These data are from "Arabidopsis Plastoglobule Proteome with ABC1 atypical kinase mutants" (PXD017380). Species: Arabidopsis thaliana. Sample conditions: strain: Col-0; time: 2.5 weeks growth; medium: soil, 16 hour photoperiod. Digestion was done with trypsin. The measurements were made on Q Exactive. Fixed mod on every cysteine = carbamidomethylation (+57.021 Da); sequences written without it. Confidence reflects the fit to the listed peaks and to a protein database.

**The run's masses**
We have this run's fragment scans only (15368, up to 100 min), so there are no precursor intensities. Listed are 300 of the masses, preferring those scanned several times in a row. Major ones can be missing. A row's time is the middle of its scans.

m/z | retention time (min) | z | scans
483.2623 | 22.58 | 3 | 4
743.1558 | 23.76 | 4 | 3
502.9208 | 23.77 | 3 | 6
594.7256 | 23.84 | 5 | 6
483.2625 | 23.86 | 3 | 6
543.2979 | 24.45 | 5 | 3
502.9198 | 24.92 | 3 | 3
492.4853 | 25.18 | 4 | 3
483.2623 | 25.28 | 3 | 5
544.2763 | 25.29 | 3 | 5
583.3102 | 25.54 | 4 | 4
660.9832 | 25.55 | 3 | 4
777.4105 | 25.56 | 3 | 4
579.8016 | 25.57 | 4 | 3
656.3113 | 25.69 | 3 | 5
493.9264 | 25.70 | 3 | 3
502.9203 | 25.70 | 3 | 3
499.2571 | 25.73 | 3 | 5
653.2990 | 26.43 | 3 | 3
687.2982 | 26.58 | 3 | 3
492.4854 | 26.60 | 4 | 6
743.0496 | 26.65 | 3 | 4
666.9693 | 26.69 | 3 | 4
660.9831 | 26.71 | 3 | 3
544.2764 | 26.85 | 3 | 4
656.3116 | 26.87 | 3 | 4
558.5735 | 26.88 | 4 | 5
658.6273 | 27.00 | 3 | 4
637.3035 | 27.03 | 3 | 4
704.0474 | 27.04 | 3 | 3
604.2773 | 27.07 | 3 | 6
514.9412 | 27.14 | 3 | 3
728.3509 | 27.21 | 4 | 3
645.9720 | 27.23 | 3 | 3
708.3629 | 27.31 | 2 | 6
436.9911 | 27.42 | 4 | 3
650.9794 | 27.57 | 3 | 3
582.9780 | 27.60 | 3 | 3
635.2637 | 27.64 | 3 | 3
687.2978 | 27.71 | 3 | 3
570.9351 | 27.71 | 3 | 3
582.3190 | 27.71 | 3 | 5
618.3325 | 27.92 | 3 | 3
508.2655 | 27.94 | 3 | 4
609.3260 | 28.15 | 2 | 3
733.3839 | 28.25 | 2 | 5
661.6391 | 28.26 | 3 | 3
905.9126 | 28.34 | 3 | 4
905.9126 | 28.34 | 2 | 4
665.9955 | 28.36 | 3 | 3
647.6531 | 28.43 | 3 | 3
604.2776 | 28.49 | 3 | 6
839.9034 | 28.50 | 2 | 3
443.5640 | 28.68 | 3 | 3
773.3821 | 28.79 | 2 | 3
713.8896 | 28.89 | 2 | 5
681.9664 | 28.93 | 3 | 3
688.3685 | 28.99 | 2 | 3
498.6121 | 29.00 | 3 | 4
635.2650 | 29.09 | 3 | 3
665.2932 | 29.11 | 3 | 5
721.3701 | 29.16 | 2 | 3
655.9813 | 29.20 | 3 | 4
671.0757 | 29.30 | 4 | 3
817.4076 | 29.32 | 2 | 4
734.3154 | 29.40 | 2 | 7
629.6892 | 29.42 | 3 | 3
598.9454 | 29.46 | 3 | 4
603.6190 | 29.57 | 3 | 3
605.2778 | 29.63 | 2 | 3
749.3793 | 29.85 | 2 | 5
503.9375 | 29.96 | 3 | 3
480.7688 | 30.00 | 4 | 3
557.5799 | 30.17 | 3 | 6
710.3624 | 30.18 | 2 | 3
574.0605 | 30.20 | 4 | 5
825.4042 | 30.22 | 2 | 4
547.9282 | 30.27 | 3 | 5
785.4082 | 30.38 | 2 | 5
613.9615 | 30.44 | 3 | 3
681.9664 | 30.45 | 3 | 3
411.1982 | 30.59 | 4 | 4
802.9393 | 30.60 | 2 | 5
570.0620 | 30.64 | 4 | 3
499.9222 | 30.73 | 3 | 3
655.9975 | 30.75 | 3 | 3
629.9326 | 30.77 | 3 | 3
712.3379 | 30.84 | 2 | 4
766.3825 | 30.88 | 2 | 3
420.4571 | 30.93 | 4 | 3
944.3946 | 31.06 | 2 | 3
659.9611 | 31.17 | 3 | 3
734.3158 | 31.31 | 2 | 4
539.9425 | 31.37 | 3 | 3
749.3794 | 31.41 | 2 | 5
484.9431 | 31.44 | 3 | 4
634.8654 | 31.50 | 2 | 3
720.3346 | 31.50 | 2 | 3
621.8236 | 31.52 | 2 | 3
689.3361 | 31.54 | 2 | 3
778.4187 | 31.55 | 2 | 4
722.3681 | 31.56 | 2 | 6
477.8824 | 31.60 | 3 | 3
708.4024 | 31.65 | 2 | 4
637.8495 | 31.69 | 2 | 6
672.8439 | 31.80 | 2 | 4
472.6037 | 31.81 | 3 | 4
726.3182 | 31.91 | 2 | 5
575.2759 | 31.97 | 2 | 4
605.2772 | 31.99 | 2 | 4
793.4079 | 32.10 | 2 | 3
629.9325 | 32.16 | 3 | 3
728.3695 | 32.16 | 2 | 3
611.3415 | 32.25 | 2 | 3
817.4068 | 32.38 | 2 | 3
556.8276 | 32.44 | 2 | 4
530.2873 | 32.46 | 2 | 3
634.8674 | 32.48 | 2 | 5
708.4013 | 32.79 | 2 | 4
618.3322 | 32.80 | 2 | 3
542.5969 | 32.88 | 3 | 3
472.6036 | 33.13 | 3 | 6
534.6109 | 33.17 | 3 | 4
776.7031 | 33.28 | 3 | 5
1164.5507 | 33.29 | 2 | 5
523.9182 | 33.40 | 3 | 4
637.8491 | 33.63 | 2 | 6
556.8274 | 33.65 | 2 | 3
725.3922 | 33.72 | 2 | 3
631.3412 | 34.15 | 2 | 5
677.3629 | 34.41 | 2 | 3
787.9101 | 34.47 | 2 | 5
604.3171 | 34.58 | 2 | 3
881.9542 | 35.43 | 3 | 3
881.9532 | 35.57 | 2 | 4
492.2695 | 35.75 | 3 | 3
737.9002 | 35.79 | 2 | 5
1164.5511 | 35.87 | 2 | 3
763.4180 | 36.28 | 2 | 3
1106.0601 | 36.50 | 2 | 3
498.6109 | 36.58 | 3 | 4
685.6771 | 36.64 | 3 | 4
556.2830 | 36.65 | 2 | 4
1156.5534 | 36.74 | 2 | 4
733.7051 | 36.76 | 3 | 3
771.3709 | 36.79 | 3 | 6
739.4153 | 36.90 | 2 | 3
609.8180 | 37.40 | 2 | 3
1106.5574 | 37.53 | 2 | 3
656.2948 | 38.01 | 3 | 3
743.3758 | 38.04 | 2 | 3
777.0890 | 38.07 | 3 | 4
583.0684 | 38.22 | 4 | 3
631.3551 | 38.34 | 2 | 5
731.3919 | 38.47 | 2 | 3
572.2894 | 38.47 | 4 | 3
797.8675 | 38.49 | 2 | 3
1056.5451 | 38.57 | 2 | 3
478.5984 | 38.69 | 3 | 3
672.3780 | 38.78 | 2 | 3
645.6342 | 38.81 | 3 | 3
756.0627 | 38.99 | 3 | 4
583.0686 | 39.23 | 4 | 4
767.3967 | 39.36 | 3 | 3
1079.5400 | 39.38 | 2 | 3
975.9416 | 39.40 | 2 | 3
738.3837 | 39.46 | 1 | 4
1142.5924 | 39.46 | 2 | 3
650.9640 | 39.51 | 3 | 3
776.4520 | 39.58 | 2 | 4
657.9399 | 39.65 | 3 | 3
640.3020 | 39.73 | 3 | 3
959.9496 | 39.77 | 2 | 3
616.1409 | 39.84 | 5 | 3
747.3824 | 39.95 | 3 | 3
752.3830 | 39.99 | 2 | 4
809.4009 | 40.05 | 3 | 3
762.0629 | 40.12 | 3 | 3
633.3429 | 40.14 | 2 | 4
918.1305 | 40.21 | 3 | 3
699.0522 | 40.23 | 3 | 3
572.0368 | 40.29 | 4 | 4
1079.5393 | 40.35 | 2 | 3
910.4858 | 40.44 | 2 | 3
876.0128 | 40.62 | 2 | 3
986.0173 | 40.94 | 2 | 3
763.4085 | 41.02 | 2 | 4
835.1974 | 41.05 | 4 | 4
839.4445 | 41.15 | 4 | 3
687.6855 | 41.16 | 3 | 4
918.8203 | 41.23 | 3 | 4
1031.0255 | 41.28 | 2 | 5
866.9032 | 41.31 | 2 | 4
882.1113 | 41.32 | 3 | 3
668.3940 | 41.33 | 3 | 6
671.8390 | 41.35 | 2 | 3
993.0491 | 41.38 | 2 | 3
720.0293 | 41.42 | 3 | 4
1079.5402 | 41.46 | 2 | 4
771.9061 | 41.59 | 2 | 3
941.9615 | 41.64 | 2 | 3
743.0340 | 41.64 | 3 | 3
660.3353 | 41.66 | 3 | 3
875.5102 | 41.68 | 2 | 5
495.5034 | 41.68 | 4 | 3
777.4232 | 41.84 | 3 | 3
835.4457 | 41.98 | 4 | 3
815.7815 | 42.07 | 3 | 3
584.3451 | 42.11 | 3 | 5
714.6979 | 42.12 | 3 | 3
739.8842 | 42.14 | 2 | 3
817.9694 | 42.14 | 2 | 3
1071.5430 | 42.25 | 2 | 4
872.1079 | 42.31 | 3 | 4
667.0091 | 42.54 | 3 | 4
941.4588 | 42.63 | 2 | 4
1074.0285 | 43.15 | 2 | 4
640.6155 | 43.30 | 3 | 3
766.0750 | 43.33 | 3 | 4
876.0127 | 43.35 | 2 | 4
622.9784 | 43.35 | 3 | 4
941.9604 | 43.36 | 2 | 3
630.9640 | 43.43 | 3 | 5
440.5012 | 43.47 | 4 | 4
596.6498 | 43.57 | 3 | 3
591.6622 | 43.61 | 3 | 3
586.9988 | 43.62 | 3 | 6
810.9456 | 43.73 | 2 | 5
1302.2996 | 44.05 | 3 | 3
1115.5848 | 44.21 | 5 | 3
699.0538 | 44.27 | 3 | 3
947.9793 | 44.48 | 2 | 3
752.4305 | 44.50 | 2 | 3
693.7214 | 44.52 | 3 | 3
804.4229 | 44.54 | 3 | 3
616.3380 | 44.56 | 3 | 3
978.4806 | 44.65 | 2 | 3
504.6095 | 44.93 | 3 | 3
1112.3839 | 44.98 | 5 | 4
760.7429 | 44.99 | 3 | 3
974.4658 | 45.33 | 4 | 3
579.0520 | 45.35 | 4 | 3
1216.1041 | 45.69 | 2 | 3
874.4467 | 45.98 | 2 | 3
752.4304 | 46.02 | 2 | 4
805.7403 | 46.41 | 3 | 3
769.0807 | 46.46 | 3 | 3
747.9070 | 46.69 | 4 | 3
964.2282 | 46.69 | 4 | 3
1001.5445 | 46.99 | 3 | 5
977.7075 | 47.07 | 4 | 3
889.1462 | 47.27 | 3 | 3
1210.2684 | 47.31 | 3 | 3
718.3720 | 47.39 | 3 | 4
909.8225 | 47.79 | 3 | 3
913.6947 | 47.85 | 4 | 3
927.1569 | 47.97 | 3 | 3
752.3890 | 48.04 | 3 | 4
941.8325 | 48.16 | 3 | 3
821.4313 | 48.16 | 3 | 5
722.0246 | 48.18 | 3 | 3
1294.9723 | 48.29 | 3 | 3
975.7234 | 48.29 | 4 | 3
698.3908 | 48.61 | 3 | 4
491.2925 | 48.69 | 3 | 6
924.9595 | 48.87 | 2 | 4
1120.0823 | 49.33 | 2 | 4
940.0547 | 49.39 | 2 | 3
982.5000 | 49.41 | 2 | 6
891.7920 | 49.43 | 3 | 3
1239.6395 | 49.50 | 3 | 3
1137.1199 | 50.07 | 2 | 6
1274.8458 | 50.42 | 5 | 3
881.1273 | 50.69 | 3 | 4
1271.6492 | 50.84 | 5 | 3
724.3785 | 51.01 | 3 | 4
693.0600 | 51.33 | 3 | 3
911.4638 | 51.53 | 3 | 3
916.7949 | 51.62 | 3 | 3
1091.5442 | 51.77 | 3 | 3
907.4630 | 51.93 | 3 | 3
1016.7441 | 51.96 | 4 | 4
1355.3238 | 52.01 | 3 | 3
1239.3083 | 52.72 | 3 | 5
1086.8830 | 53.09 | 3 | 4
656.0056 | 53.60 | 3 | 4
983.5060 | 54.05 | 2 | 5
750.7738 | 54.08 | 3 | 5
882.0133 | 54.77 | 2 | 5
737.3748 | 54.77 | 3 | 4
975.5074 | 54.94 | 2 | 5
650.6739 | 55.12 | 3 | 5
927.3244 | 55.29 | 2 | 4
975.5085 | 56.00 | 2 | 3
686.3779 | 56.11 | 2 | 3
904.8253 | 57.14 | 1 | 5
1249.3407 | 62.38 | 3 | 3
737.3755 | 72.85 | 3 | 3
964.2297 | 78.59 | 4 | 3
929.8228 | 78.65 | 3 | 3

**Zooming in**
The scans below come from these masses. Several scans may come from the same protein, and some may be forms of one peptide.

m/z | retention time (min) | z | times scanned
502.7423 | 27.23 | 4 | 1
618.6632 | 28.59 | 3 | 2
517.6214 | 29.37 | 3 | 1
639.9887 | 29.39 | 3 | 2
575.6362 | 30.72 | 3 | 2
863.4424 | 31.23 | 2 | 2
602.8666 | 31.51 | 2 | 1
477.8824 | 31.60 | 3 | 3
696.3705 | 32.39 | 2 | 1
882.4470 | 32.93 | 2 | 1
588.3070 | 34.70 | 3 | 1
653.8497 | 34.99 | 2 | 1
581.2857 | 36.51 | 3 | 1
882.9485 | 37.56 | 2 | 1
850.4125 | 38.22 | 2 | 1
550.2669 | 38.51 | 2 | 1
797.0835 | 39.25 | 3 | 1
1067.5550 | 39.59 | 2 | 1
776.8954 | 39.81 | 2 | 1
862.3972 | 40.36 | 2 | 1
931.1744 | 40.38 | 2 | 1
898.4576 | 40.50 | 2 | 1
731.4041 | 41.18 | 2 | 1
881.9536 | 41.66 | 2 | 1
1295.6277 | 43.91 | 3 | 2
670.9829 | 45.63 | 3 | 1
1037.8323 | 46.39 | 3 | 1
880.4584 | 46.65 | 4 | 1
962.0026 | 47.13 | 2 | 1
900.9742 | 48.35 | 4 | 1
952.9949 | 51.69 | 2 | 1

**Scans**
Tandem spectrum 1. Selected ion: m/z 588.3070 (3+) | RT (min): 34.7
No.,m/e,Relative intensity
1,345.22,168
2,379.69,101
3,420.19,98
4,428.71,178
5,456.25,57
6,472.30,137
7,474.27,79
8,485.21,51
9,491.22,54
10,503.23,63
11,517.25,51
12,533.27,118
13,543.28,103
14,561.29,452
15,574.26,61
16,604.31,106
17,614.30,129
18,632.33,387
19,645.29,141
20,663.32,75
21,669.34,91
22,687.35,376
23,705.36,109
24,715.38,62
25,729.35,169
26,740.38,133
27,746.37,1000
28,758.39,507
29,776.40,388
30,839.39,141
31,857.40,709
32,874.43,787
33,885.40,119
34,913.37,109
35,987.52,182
Fragment matches: 561.29 = y5 | 632.33 = y6 | 746.37 = y7 | 874.43 = y8 | 987.52 = y9 | 533.27 = b5 | 604.31 = b6 | 705.36 = b7 | 776.40 = b8 | 456.25 = y4-H2O | 543.28 = y5-H2O | 729.35 = y7-NH3 | 857.40 = y8-NH3 | 428.71 = y8-H2O²⁺ | 687.35 = b7-H2O | 758.39 = b8-H2O | 420.19 = internal GSQF
Candidate peptides:
- LGSQFATAIQNASETPK: 99%
Protein: Protein PLASTID TRANSCRIPTIONALLY ACTIVE 16, chloroplastic (PTAC16, Q9STF2)

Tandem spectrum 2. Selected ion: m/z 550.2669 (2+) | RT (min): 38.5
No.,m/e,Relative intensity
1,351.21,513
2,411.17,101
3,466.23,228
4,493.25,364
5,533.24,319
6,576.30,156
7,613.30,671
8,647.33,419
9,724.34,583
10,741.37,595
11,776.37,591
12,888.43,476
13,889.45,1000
Fragment matches: 351.21 = y3 | 466.23 = y4 | 613.30 = y5 | 741.37 = y6 | 888.43 = y7 | 493.25 = y8²⁺ | 724.34 = y6-NH3
Candidate peptides:
- NPFQFDFGK: 99%
Protein: Protein PLASTID TRANSCRIPTIONALLY ACTIVE 16, chloroplastic (PTAC16, Q9STF2)

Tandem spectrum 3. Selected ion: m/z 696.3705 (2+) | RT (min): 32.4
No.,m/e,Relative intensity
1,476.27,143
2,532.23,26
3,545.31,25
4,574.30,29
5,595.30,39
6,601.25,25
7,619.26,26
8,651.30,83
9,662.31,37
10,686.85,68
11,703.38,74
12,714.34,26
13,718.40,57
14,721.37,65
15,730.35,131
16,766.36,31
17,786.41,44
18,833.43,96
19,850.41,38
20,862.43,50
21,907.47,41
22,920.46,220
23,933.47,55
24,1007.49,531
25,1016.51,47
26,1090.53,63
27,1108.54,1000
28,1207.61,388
Fragment matches: 476.27 = y4 | 718.40 = y6 | 833.43 = y7 | 920.46 = y8 | 1007.49 = y9 | 1108.54 = y10 | 1207.61 = y11 | 1090.53 = y10-H2O | 595.30 = y11-H2O²⁺
Candidate peptides:
- ALVTSSDEISLEK: 99%
Protein: Methylthioalkylmalate synthase 1, chloroplastic (MAM1, Q9FG67)

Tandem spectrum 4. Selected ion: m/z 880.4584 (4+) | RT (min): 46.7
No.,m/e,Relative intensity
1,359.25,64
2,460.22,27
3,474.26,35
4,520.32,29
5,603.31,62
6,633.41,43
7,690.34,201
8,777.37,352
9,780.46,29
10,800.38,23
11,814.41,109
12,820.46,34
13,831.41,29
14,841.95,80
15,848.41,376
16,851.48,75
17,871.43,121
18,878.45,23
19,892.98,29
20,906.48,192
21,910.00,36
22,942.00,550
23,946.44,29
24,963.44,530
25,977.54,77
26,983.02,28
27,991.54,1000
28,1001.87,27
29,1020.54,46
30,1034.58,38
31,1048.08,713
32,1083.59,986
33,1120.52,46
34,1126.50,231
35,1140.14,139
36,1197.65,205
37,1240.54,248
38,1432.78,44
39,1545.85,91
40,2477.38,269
Fragment matches: 359.25 = y3 | 474.26 = y4 | 603.31 = y5 | 690.34 = y6 | 777.37 = y7 | 848.41 = y8 | 963.44 = y9 | 1126.50 = y10 | 1240.54 = y11 | 520.32 = b5 | 633.41 = b6 | 851.48 = b8 | 1432.78 = b14 | 1545.85 = b15 | 841.95 = b16²⁺ | 906.48 = b17²⁺ | 942.00 = b18²⁺ | 991.54 = b19²⁺ | 1048.08 = b20²⁺ | 1083.59 = b21²⁺ | 1140.14 = b22²⁺ | 983.02 = b19-NH3²⁺
Candidate peptides:
- ILGVHIMSPNAGELIHEAVLAINYDASSEDIAR: 50%
- ILGVHIM(+15.99)APNAGELIHEAVLAINYDASSEDIAR: 45%
Different peptides fit this precursor.
Protein: Dihydrolipoyl dehydrogenase 2, mitochondrial (LPD2, Q9M5K2), if the peptide is right

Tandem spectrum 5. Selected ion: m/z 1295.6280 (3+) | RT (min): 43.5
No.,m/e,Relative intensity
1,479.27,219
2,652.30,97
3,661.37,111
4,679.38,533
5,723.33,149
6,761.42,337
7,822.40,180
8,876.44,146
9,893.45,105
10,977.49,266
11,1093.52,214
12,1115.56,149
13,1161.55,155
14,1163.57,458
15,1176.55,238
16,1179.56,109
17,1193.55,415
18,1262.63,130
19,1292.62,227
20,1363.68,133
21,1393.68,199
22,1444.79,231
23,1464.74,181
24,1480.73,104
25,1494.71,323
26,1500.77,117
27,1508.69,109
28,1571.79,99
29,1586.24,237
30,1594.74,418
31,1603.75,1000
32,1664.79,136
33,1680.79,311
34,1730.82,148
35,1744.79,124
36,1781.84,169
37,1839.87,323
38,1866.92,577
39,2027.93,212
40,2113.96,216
Fragment matches: 761.42 = y7 | 876.44 = y8 | 977.49 = y9 | 1163.57 = y10 | 1292.62 = y11 | 1393.68 = y12 | 1494.71 = y13 | 1680.79 = y14 | 1781.84 = y15 | 2113.96 = y19 | 1603.75 = y31²⁺ | 679.38 = b7 | 1500.77 = b16 | 1571.79 = b17 | 1594.74 = y31-H2O²⁺ | 661.37 = b7-H2O
Candidate peptides:
- VTPQPGVPPEEAGAAVAAESSTGTWTTEWTDGLTSLDR: 40%

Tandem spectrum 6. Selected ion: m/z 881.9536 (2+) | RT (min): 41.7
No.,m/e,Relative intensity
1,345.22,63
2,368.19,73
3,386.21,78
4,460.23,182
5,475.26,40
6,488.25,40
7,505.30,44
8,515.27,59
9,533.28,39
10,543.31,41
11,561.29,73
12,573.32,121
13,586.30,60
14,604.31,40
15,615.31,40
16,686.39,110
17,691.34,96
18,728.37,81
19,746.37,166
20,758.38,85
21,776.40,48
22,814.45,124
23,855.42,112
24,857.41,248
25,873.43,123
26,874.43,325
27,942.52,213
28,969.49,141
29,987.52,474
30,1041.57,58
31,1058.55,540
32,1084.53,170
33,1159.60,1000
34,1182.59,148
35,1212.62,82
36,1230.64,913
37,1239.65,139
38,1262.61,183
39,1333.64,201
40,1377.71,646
Same neutral mass as scan 1, in a different charge state, but 7 min later. The peaks in common include that scan's b5, b6, b8, y5, y7, y8 and y9.
Fragment matches: 345.22 = y3 | 561.29 = y5 | 746.37 = y7 | 874.43 = y8 | 987.52 = y9 | 1058.55 = y10 | 1159.60 = y11 | 1230.64 = y12 | 1377.71 = y13 | 386.21 = b4 | 533.28 = b5 | 604.31 = b6 | 776.40 = b8 | 615.31 = y6-NH3 | 728.37 = y7-H2O | 857.41 = y8-NH3 | 969.49 = y9-H2O | 1212.62 = y12-H2O | 368.19 = b4-H2O | 515.27 = b5-H2O | 586.30 = b6-H2O | 758.38 = b8-H2O
Candidate peptides:
- LGSQFATAIQNASETPK: 99%
Protein: Protein PLASTID TRANSCRIPTIONALLY ACTIVE 16, chloroplastic (PTAC16, Q9STF2)

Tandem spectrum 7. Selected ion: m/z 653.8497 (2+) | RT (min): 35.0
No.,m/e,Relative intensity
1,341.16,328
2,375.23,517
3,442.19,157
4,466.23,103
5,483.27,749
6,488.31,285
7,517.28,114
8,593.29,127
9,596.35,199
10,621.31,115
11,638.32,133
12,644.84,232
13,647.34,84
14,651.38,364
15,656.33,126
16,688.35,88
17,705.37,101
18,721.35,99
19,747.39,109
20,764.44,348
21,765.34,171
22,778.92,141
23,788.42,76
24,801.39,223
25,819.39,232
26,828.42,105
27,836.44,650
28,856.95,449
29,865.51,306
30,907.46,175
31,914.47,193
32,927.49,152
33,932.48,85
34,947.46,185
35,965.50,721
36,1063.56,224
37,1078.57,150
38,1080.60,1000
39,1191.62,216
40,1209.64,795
Fragment matches: 375.23 = y3 | 488.31 = y4 | 651.38 = y5 | 764.44 = y6 | 865.51 = y7 | 1080.60 = y9 | 1209.64 = y10 | 442.19 = b4 | 656.33 = b6 | 819.39 = b7 | 932.48 = b8 | 1063.56 = y9-NH3 | 1191.62 = y10-H2O | 638.32 = b6-H2O | 801.39 = b7-H2O | 914.47 = b8-H2O | 644.84 = p-H2O²⁺
Candidate peptides:
- PENTTLYILDK: 99%
Protein: Rhodanese-like domain-containing protein 4, chloroplastic (STR4, Q9M158)

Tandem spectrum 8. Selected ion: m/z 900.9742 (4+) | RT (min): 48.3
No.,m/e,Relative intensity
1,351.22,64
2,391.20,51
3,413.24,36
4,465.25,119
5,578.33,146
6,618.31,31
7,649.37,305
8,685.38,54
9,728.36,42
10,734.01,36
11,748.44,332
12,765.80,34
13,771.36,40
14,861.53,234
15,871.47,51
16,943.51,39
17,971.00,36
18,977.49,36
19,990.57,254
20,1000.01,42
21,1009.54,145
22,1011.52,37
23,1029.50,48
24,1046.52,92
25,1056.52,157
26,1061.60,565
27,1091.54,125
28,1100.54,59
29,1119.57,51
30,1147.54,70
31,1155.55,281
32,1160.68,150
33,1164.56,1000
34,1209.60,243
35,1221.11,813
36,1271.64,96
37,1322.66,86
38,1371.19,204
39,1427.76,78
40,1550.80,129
Fragment matches: 465.25 = y4 | 578.33 = y5 | 649.37 = y6 | 748.44 = y7 | 861.53 = y8 | 990.57 = y9 | 1061.60 = y10 | 1160.68 = y11 | 391.20 = b3 | 1046.52 = b9 | 1056.52 = b18²⁺ | 1164.56 = b20²⁺ | 1221.11 = b21²⁺ | 1029.50 = b9-NH3 | 1091.54 = b19-NH3²⁺ | 1155.55 = b20-H2O²⁺
Candidate peptides:
- FKDPENTTLYILDKFDGNSELVAELVALNGFK: 99%
Protein: Rhodanese-like domain-containing protein 4, chloroplastic (STR4, Q9M158)

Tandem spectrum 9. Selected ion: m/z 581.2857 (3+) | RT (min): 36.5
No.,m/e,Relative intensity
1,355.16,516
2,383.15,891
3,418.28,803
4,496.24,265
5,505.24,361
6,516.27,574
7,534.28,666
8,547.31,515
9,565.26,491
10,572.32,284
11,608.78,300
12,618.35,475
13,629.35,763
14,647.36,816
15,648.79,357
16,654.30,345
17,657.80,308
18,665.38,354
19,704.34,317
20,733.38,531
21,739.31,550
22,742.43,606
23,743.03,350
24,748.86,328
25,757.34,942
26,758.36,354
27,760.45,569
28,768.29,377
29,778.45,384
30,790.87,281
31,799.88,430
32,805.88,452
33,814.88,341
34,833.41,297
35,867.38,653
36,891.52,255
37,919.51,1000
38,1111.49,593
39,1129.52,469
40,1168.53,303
Fragment matches: 547.31 = y5 | 618.35 = y6 | 757.34 = y7 | 1129.52 = y10 | 565.26 = y10²⁺ | 608.78 = y11²⁺ | 814.88 = y15²⁺ | 867.38 = y8-H2O | 748.86 = y14-H2O²⁺ | 805.88 = y15-H2O²⁺
Candidate peptides:
- LNAVQSPFQDAESIAK with an aluminium ion in place of three protons (+23.958 Da); the site is not settled: 40%
Protein: Protein PLASTID TRANSCRIPTIONALLY ACTIVE 16, chloroplastic (PTAC16, Q9STF2), if the peptide is right

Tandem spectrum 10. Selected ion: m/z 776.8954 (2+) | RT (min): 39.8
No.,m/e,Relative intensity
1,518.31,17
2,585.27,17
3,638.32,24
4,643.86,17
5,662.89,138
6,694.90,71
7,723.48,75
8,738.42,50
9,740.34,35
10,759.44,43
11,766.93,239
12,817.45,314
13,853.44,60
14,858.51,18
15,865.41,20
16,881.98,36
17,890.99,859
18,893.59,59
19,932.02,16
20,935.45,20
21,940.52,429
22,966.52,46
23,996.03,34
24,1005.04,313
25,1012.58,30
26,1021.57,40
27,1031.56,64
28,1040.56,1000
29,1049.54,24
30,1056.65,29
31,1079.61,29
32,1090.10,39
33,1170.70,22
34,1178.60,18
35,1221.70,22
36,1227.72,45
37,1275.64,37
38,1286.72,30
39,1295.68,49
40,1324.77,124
Fragment matches: none made
Candidate peptides: unassigned

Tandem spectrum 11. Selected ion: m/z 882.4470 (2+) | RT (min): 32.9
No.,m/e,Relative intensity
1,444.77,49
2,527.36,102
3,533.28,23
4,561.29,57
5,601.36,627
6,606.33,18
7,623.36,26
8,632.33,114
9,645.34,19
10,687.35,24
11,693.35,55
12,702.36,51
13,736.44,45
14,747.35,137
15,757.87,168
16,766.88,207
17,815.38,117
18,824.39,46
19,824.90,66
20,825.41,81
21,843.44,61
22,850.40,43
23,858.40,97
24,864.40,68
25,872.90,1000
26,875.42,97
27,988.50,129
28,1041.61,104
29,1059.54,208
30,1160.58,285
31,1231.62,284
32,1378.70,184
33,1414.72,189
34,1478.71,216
Compared with scan 1, this peptide measures about 0.98 Da heavier. The peaks in common include that scan's b5, y5 and y6. Shifted by that mass: scan 1's y7 to 747.35, y8 to 875.42, y9 to 988.50.
Fragment matches: 561.29 = y5 | 632.33 = y6 | 747.35 = y7 | 875.42 = y8 | 988.50 = y9 | 1059.54 = y10 | 1160.58 = y11 | 1231.62 = y12 | 1378.70 = y13 | 533.28 = b5 | 858.40 = y8-NH3 | 687.35 = b7-H2O
Candidate peptides:
- LGSQFATAIQN(+0.98)ASETPK: 99%
Protein: Protein PLASTID TRANSCRIPTIONALLY ACTIVE 16, chloroplastic (PTAC16, Q9STF2)

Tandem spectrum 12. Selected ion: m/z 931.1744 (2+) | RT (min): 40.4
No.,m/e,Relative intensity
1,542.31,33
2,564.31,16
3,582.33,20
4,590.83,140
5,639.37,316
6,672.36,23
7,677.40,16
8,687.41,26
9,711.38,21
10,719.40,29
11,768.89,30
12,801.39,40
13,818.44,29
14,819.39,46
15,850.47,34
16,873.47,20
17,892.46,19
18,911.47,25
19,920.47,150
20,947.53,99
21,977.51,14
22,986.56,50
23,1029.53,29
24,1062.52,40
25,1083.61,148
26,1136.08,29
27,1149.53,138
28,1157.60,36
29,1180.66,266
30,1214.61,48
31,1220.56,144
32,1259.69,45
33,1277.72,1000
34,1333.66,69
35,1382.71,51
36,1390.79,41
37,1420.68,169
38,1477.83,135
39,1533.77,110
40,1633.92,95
Fragment matches: none made
Candidate peptides: unknown
Part of the spectrum fits: AALTSLDM(+15.99)PLQGVSLPPPLADKVEPSK (3+, m/z 930.84): 672.36 = b7 | 687.41 = y6 | 819.39 = b8 | 873.47 = y8 | 1029.53 = b10 | 1180.66 = y11 | 1214.61 = b12 | 1277.72 = y12 | 1390.79 = y13 | 1477.83 = y14 | 1633.92 = y16

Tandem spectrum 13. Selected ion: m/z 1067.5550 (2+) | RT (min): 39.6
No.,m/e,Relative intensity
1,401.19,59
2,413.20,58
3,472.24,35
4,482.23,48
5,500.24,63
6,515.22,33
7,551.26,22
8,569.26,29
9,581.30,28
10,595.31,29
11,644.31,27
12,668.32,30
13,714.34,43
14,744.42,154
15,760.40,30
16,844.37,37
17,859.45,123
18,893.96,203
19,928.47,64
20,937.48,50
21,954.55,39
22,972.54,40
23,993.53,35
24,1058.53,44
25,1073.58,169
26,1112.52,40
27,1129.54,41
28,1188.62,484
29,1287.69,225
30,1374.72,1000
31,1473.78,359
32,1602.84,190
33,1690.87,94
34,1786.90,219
Fragment matches: 744.42 = y7 | 859.45 = y8 | 972.54 = y9 | 1073.58 = y10 | 1188.62 = y11 | 1287.69 = y12 | 1374.72 = y13 | 1473.78 = y14 | 1602.84 = y15 | 1786.90 = y17 | 893.96 = y17²⁺ | 937.48 = y18²⁺ | 760.40 = b7 | 928.47 = b9-H2O | 1058.53 = p-H2O²⁺ | 500.24 = internal PSEVS
Candidate peptides:
- FLSPSEVSVDTIDGENVVVK: 99%
Protein: Dihydrolipoyl dehydrogenase 2, mitochondrial (LPD2, Q9M5K2)

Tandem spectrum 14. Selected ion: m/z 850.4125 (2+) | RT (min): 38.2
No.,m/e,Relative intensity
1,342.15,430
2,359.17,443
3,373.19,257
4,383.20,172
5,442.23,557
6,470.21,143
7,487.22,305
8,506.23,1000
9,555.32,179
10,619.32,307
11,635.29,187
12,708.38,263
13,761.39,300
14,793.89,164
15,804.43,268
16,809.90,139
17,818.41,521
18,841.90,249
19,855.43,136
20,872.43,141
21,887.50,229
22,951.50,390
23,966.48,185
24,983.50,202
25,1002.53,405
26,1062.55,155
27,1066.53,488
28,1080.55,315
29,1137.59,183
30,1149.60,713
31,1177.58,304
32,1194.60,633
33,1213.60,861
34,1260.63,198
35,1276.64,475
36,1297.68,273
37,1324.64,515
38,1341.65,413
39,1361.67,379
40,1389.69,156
Against scan 2, the neutral mass is about 600.29 Da heavier. Shifted by that mass: scan 2's y3 to 951.50 (y8 here), y4 to 1066.53 (y9 here), y5 to 1213.60 (y10 here), y6 to 1341.65 (y11 here).
Fragment matches: 506.23 = y4 | 619.32 = y5 | 804.43 = y7 | 951.50 = y8 | 1066.53 = y9 | 1213.60 = y10 | 1341.65 = y11 | 359.17 = b3 | 487.22 = b4 | 1194.60 = b10 | 442.23 = y4-CH4SO | 555.32 = y5-CH4SO | 887.50 = y8-CH4SO | 1002.53 = y9-CH4SO | 1149.60 = y10-CH4SO | 1324.64 = y11-NH3 | 342.15 = b3-NH3 | 470.21 = b4-NH3 | 1177.58 = b10-NH3 | 818.41 = p-CH4SO²⁺ | 841.90 = p-NH3²⁺
Candidate peptides:
- NPFQFDFGKLPDM(+15.99)K: 99%
Protein: Protein PLASTID TRANSCRIPTIONALLY ACTIVE 16, chloroplastic (PTAC16, Q9STF2)

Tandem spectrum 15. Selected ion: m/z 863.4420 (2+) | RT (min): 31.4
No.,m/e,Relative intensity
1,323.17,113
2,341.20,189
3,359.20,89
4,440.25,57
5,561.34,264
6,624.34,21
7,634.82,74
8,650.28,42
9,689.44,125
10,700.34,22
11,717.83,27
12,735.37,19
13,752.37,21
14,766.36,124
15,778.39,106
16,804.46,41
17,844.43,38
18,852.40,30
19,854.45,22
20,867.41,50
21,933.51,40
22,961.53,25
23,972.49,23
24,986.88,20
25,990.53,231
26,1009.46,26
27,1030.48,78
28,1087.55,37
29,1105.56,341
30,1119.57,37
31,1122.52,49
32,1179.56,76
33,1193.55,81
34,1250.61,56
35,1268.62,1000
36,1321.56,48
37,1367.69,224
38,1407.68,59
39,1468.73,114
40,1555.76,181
Fragment matches: 561.34 = y5 | 689.44 = y6 | 804.46 = y7 | 933.51 = y8 | 990.53 = y9 | 1105.56 = y10 | 1268.62 = y11 | 634.82 = y11²⁺ | 1367.69 = y12 | 1468.73 = y13 | 1555.76 = y14 | 778.39 = y14²⁺ | 359.20 = b4 | 1087.55 = y10-H2O | 1250.61 = y11-H2O | 440.25 = b5-H2O
Candidate peptides:
- AVSTVYN(+0.98)GEDKPGFLK: 99%
Protein: Rhodanese-like domain-containing protein 4, chloroplastic (STR4, Q9M158)

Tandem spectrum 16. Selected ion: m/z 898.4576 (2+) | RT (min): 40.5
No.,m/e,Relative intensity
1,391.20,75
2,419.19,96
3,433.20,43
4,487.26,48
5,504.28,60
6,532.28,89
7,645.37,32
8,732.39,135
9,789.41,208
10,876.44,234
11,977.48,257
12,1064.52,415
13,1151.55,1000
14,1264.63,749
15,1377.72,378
Fragment matches: 419.19 = y3 | 532.28 = y4 | 645.37 = y5 | 1151.55 = b9 | 1264.63 = b10 | 1377.72 = b11
Candidate peptides:
- SM(+15.99)WRRSPSFILDER: 60%
Protein: Translation initiation factor eIF2B subunit alpha (At1g72340, A0A1P8AVS2), if the peptide is right

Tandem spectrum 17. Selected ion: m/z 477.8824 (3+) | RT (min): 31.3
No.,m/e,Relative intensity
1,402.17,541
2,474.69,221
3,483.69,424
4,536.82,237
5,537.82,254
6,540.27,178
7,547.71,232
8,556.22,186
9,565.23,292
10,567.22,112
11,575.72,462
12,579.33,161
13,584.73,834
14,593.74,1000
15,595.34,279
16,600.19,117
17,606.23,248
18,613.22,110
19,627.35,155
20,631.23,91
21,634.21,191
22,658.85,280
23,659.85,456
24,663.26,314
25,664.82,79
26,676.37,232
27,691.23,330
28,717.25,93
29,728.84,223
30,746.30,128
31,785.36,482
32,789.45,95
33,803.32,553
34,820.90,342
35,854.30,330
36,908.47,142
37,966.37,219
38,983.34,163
Fragment matches: none made
Candidate peptides: unknown

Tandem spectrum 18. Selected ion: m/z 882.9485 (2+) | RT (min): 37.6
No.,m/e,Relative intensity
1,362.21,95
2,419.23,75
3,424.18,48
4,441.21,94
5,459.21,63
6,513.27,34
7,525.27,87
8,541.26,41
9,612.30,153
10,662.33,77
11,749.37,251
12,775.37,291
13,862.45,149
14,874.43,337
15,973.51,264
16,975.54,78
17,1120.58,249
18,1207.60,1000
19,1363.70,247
Fragment matches: 362.21 = y4 | 525.27 = y5 | 612.30 = y6 | 775.37 = y7 | 874.43 = y8 | 973.51 = y9 | 1120.58 = y10 | 1207.60 = y11 | 1363.70 = y13 | 441.21 = b5-H2O | 541.26 = b6-NH3
Candidate peptides:
- SVTNGVSFVVYSYGSAK: 99%
Protein: hypothetical protein (AT9943_LOCUS14067, A0A7G2ESL0)

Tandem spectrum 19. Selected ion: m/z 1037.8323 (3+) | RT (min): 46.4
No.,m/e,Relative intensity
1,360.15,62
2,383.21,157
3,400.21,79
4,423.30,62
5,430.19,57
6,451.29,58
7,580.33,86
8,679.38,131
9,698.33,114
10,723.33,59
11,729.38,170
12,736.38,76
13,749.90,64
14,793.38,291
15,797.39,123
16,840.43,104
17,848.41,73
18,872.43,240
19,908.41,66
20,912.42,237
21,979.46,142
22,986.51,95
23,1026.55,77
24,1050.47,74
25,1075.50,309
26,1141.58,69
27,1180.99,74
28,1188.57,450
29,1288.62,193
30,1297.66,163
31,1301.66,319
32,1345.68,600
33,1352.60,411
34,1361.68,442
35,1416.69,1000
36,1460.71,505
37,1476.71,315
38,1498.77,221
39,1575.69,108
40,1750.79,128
Fragment matches: 793.38 = y7 | 908.41 = y8 | 979.46 = y9 | 1050.47 = y10 | 1352.60 = y14 | 848.41 = y17²⁺ | 698.33 = b6 | 797.39 = b7 | 912.42 = b8 | 1075.50 = b9 | 1188.57 = b10 | 1301.66 = b11 | 1416.69 = b12 | 729.38 = y7-CH4SO
Candidate peptides:
- HFGQEVVDYLIDPFVGGTSAADPDSLSM(+15.99)K: 90%
Protein: Protoporphyrinogen oxidase 2, chloroplastic/mitochondrial (PPOX2, Q8S9J1)

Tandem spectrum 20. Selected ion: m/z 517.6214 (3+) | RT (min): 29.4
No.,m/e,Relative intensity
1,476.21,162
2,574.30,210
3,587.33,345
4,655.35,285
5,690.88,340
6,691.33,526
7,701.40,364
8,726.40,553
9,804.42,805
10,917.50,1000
Fragment matches: 691.33 = y6 | 804.42 = y7 | 917.50 = y8 | 655.35 = y11²⁺ | 690.88 = y12²⁺ | 726.40 = y13²⁺
Candidate peptides:
- VAATYKILSNDEVK: 90%
Protein: Protein PLASTID TRANSCRIPTIONALLY ACTIVE 16, chloroplastic (PTAC16, Q9STF2)

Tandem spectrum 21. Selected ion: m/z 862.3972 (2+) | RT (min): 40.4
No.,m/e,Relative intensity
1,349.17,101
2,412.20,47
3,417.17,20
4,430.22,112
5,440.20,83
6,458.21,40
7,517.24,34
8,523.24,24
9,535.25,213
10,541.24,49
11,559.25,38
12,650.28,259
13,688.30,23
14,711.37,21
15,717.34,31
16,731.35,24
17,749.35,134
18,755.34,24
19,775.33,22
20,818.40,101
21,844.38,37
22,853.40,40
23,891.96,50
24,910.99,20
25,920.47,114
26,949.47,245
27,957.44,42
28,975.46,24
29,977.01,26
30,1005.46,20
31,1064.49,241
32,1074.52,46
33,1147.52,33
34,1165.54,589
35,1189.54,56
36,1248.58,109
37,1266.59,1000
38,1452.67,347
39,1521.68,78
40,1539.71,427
Fragment matches: 349.17 = y3 | 535.25 = y4 | 650.28 = y5 | 749.35 = y6 | 949.47 = y8 | 1064.49 = y9 | 1165.54 = y10 | 1266.59 = y11 | 1452.67 = y12 | 1539.71 = y13 | 458.21 = b4 | 559.25 = b5 | 775.33 = b7 | 975.46 = b9 | 1074.52 = b10 | 1189.54 = b11 | 517.24 = y4-H2O | 731.35 = y6-H2O | 1147.52 = y10-H2O | 1248.58 = y11-H2O | 1521.68 = y13-H2O | 440.20 = b4-H2O | 541.24 = b5-H2O | 957.44 = b9-H2O | 853.40 = p-H2O²⁺ | 688.30 = internal PSWTTD
Candidate peptides:
- SPSWTTDSLVDWDSK: 99%
Protein: Beta-D-glucopyranosyl abscisate beta-glucosidase (BGLU18, Q9SE50)

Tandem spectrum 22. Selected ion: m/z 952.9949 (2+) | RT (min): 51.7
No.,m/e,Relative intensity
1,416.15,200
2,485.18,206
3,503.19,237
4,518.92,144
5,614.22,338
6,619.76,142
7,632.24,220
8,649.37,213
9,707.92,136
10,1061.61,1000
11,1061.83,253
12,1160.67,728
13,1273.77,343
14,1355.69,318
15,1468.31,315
Fragment matches: 649.37 = y6 | 1061.61 = y10 | 1160.67 = y11 | 1273.77 = y12 | 416.15 = b4 | 503.19 = b5 | 632.24 = b6 | 485.18 = b5-H2O | 614.22 = b6-H2O
Candidate peptides:
- FD(-18.01)GNSELVAELVALNGFK: 25%
- FDGNS(-18.01)ELVAELVALNGFK: 10%
Localization is not certain.
Protein: Rhodanese-like domain-containing protein 4, chloroplastic (STR4, Q9M158), if the peptide is right

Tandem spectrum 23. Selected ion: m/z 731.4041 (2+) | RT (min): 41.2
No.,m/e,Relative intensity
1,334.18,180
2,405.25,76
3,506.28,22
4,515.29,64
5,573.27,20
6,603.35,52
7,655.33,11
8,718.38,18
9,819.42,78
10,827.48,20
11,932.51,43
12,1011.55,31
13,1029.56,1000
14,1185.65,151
Fragment matches: 603.35 = y5 | 718.38 = y6 | 819.42 = y7 | 932.51 = y8 | 1029.56 = y9 | 515.29 = y9²⁺ | 1185.65 = y11 | 334.18 = b3 | 1011.55 = y9-H2O | 506.28 = y9-H2O²⁺ | 655.33 = internal PLTDLD
Candidate peptides:
- LYGVPLTDLDSIR: 99%
Protein: Uncharacterized aarF domain-containing protein kinase At5g05200, chloroplastic (At5g05200, Q9ASX5)

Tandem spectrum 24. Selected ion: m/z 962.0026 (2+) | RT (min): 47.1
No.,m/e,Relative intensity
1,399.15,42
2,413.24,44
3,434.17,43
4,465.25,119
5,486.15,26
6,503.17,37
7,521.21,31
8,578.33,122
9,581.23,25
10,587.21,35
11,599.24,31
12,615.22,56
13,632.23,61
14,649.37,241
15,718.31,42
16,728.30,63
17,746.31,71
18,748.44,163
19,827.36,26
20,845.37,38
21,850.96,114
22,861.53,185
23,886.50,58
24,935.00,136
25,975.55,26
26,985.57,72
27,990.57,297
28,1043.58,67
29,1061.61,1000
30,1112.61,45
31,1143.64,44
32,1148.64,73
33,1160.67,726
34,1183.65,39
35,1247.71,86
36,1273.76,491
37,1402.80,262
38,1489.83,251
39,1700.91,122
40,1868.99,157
Compared with scan 8, the neutral mass is about 1677.88 Da lighter. Recurring here: that scan's y4, y5, y6, y7, y8, y9, y10 and y11.
Fragment matches: 465.25 = y4 | 578.33 = y5 | 649.37 = y6 | 748.44 = y7 | 861.53 = y8 | 990.57 = y9 | 1061.61 = y10 | 1160.67 = y11 | 1273.76 = y12 | 1402.80 = y13 | 1489.83 = y14 | 434.17 = b4 | 521.21 = b5 | 1143.64 = y11-NH3 | 632.23 = b6-H2O | 746.31 = b7-NH3 | 845.37 = b8-NH3 | 413.24 = internal ELVA
Candidate peptides:
- FDGNSELVAELVALNGFK: 99%
Protein: Rhodanese-like domain-containing protein 4, chloroplastic (STR4, Q9M158)
Probably co-isolated: KGSITSIQAVYVPADDLTDPAPATTFAHLDATTVLSR (4+, m/z 961.50): 886.50 = b9 | 975.55 = y9 | 985.57 = b10 | 1112.61 = y10 | 1148.64 = b11 | 1183.65 = y11 | 1247.71 = b12 | 1700.91 = y16 | 1868.99 = y18

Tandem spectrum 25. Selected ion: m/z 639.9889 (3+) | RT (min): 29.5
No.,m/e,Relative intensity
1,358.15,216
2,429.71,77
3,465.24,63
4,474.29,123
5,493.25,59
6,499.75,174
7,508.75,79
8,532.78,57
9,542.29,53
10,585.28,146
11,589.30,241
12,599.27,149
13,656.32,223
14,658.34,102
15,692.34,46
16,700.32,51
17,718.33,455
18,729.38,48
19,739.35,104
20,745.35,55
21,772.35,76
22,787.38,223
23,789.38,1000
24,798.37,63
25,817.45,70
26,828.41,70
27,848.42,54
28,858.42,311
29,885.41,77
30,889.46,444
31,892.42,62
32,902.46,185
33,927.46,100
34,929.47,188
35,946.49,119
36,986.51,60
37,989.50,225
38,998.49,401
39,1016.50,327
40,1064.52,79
Fragment matches: 589.30 = y5 | 718.33 = y6 | 789.38 = y7 | 902.46 = y8 | 989.50 = y9 | 658.34 = b6 | 787.38 = b7 | 858.42 = b8 | 429.71 = b8²⁺ | 929.47 = b9 | 465.24 = b9²⁺ | 1016.50 = b10 | 508.75 = b10²⁺ | 700.32 = y6-H2O | 772.35 = y7-NH3 | 998.49 = b10-H2O | 499.75 = b10-H2O²⁺ | 656.32 = b13-H2O²⁺
Candidate peptides:
- LSEKEAEAASLAEDAQQK: 90%
Protein: Protein PLASTID TRANSCRIPTIONALLY ACTIVE 16, chloroplastic (PTAC16, Q9STF2)

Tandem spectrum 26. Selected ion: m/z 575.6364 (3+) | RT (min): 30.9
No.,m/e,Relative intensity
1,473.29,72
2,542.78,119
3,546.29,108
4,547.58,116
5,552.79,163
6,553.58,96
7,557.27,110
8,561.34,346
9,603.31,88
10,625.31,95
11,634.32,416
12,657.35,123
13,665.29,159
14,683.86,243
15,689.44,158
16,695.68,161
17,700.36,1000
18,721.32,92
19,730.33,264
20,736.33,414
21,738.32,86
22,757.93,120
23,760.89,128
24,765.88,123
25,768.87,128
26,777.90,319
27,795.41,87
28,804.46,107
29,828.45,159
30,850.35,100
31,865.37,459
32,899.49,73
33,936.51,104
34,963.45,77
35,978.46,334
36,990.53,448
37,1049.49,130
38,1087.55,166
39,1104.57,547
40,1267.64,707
Against scan 15, this peptide measures about 0.98 Da lighter. Recurring here: that scan's y5, y6, y7 and y9. Moved by the same mass, divided by the ion's charge: that scan's y10 to 1104.57, y11 to 1267.64, y11²⁺ to 634.32, y14²⁺ to 777.90.
Fragment matches: 561.34 = y5 | 689.44 = y6 | 804.46 = y7 | 990.53 = y9 | 1104.57 = y10 | 552.79 = y10²⁺ | 1267.64 = y11 | 634.32 = y11²⁺ | 683.86 = y12²⁺ | 777.90 = y14²⁺ | 1087.55 = y10-NH3 | 625.31 = y11-H2O²⁺ | 603.31 = b6-H2O
Candidate peptides:
- AVSTVYNGEDKPGFLK: 99%
Protein: Rhodanese-like domain-containing protein 4, chloroplastic (STR4, Q9M158)

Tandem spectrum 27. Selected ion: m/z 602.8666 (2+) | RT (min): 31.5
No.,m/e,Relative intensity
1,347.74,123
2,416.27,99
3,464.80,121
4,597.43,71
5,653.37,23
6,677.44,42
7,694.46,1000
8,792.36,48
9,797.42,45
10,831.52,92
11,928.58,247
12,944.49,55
Fragment matches: 694.46 = y6 | 347.74 = y6²⁺ | 831.52 = y7 | 416.27 = y7²⁺ | 928.58 = y8 | 464.80 = y8²⁺ | 677.44 = y6-NH3
Candidate peptides:
- LYPHPPVLIR: 90%
Protein: Carotene epsilon-monooxygenase, chloroplastic (CYP97C1, Q6TBX7)

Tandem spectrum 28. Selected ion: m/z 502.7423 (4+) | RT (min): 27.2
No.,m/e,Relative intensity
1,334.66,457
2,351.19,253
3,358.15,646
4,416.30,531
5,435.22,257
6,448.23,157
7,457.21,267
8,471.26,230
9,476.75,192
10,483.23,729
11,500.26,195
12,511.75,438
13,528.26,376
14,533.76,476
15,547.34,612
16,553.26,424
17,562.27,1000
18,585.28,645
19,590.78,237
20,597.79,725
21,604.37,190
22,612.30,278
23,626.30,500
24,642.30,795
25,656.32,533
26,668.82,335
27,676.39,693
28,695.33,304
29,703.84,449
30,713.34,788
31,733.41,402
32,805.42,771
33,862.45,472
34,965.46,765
Fragment matches: none made
Candidate peptides: none found

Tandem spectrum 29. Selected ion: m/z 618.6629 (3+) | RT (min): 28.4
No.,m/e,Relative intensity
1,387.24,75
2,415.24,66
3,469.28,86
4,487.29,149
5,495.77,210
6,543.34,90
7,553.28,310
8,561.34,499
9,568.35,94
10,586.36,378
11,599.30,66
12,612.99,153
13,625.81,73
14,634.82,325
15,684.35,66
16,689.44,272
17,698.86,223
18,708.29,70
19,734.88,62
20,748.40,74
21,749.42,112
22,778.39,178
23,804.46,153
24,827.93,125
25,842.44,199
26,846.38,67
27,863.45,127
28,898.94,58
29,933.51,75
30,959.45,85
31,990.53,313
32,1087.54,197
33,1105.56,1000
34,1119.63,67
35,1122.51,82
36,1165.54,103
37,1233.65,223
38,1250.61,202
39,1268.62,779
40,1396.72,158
Compared with scan 15, the neutral mass is about 128.10 Da heavier. The peaks in common include scan 15's y6, y7, y8, y9, y10, y11, y11²⁺ and y14²⁺. Shifted by that mass: that scan's b4 to 487.29 (b5 here).
Fragment matches: 561.34 = y5 | 689.44 = y6 | 804.46 = y7 | 933.51 = y8 | 990.53 = y9 | 495.77 = y9²⁺ | 1105.56 = y10 | 553.28 = y10²⁺ | 1268.62 = y11 | 634.82 = y11²⁺ | 684.35 = y12²⁺ | 734.88 = y13²⁺ | 778.39 = y14²⁺ | 827.93 = y15²⁺ | 863.45 = y16²⁺ | 487.29 = b5 | 586.36 = b6 | 749.42 = b7 | 1165.54 = b11 | 1087.54 = y10-H2O | 1250.61 = y11-H2O | 625.81 = y11-H2O²⁺ | 469.28 = b5-H2O | 568.35 = b6-H2O | 612.99 = p-NH3³⁺
Candidate peptides:
- KAVSTVYN(+0.98)GEDKPGFLK: 99%
Protein: Rhodanese-like domain-containing protein 4, chloroplastic (STR4, Q9M158)

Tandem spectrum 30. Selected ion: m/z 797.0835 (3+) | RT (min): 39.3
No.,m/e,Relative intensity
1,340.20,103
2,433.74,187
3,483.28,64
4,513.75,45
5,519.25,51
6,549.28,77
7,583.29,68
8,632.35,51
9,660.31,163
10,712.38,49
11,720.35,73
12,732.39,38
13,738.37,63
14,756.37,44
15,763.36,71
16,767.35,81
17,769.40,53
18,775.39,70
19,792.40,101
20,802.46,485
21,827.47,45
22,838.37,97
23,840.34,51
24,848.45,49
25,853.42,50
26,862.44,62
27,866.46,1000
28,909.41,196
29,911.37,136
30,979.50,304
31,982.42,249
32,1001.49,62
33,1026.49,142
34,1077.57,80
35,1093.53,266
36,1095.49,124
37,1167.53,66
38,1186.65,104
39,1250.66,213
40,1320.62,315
Fragment matches: 712.38 = y6 | 769.40 = y7 | 866.46 = y8 | 433.74 = y8²⁺ | 1250.66 = y12 | 549.28 = b5 | 792.40 = b8 | 1026.49 = b10 | 802.46 = y8-CH4SO | 583.29 = internal PGPM(+15.99)LA
Candidate peptides:
- FSTNVSGVYAIGDVIPGPM(+15.99)LAHK: 90%
Protein: Dihydrolipoyl dehydrogenase 2, mitochondrial (LPD2, Q9M5K2)

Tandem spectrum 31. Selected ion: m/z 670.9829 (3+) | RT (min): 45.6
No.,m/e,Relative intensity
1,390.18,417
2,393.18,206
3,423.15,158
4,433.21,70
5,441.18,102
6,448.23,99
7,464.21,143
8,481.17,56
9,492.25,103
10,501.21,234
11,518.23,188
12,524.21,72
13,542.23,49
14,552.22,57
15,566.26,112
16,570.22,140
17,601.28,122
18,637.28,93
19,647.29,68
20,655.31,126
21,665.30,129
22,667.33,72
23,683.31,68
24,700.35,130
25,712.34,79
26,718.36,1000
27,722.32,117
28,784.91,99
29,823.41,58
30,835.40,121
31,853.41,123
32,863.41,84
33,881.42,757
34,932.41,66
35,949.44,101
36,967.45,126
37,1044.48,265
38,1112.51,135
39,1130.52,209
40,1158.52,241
Fragment matches: none made
Candidate peptides: not identified

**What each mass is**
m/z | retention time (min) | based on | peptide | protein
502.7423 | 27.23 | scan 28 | unknown | -
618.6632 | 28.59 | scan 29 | KAVSTVYN(+0.98)GEDKPGFLK | STR4
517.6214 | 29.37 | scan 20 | VAATYKILSNDEVK | PTAC16
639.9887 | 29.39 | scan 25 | LSEKEAEAASLAEDAQQK | PTAC16
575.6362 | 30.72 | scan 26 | AVSTVYNGEDKPGFLK | STR4
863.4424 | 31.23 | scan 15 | AVSTVYN(+0.98)GEDKPGFLK | STR4
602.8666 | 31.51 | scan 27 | LYPHPPVLIR | CYP97C1
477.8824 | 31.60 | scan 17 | unknown | -
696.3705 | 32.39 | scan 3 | ALVTSSDEISLEK | MAM1
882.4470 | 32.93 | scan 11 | LGSQFATAIQN(+0.98)ASETPK | PTAC16
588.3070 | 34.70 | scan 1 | LGSQFATAIQNASETPK | PTAC16
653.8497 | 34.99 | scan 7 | PENTTLYILDK | STR4
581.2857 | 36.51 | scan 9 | LNAVQSPFQDAESIAK, carrying an aluminium ion in place of three protons (+23.958 Da) at an undetermined site (only a guess) | PTAC16, if the peptide is right
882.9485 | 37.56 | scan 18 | SVTNGVSFVVYSYGSAK | hypothetical protein (A0A7G2ESL0)
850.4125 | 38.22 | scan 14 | NPFQFDFGKLPDM(+15.99)K | PTAC16
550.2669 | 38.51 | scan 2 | NPFQFDFGK | PTAC16
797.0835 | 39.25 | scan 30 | FSTNVSGVYAIGDVIPGPM(+15.99)LAHK | LPD2
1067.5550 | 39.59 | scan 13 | FLSPSEVSVDTIDGENVVVK | LPD2
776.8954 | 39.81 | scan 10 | unknown | -
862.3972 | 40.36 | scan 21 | SPSWTTDSLVDWDSK | BGLU18
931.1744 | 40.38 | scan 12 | unknown | -
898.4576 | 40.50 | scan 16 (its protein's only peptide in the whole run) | SM(+15.99)WRRSPSFILDER (uncertain) | Translation initiation factor eIF2B subunit alpha (A0A1P8AVS2), if the peptide is right (rests on one peptide)
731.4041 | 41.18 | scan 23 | LYGVPLTDLDSIR | At5g05200
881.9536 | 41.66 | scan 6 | LGSQFATAIQNASETPK | PTAC16
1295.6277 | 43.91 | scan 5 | VTPQPGVPPEEAGAAVAAESSTGTWTTEWTDGLTSLDR (only a guess) | -
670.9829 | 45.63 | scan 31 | unknown | -
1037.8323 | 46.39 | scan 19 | HFGQEVVDYLIDPFVGGTSAADPDSLSM(+15.99)K | PPOX2
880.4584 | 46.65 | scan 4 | ILGVHIMSPNAGELIHEAVLAINYDASSEDIAR (uncertain) | LPD2, if the peptide is right
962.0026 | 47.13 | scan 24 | FDGNSELVAELVALNGFK | STR4
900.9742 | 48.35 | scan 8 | FKDPENTTLYILDKFDGNSELVAELVALNGFK | STR4
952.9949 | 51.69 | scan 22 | FD(-18.01)GNSELVAELVALNGFK (only a guess) | STR4, if the peptide is right

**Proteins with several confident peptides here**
- Scans 1, 2, 6, 11, 14, 20 and 25: 5 peptides of Protein PLASTID TRANSCRIPTIONALLY ACTIVE 16, chloroplastic (PTAC16, Q9STF2). These scans cover residues 55-68, 134-147, 386-403 and 430-446 of its 510 residues. Scan 9 may belong here too.
- Scans 7, 8, 15, 24, 26 and 29: 5 peptides of Rhodanese-like domain-containing protein 4, chloroplastic (STR4, Q9M158). These scans cover residues 173-189 and 195-226 of its 466 residues. Scan 22 may belong here too.
- Scans 13 and 30: 2 peptides of Dihydrolipoyl dehydrogenase 2, mitochondrial (LPD2, Q9M5K2). These scans cover residues 157-176 and 342-364 of its 507 residues. Scan 4 may belong here too.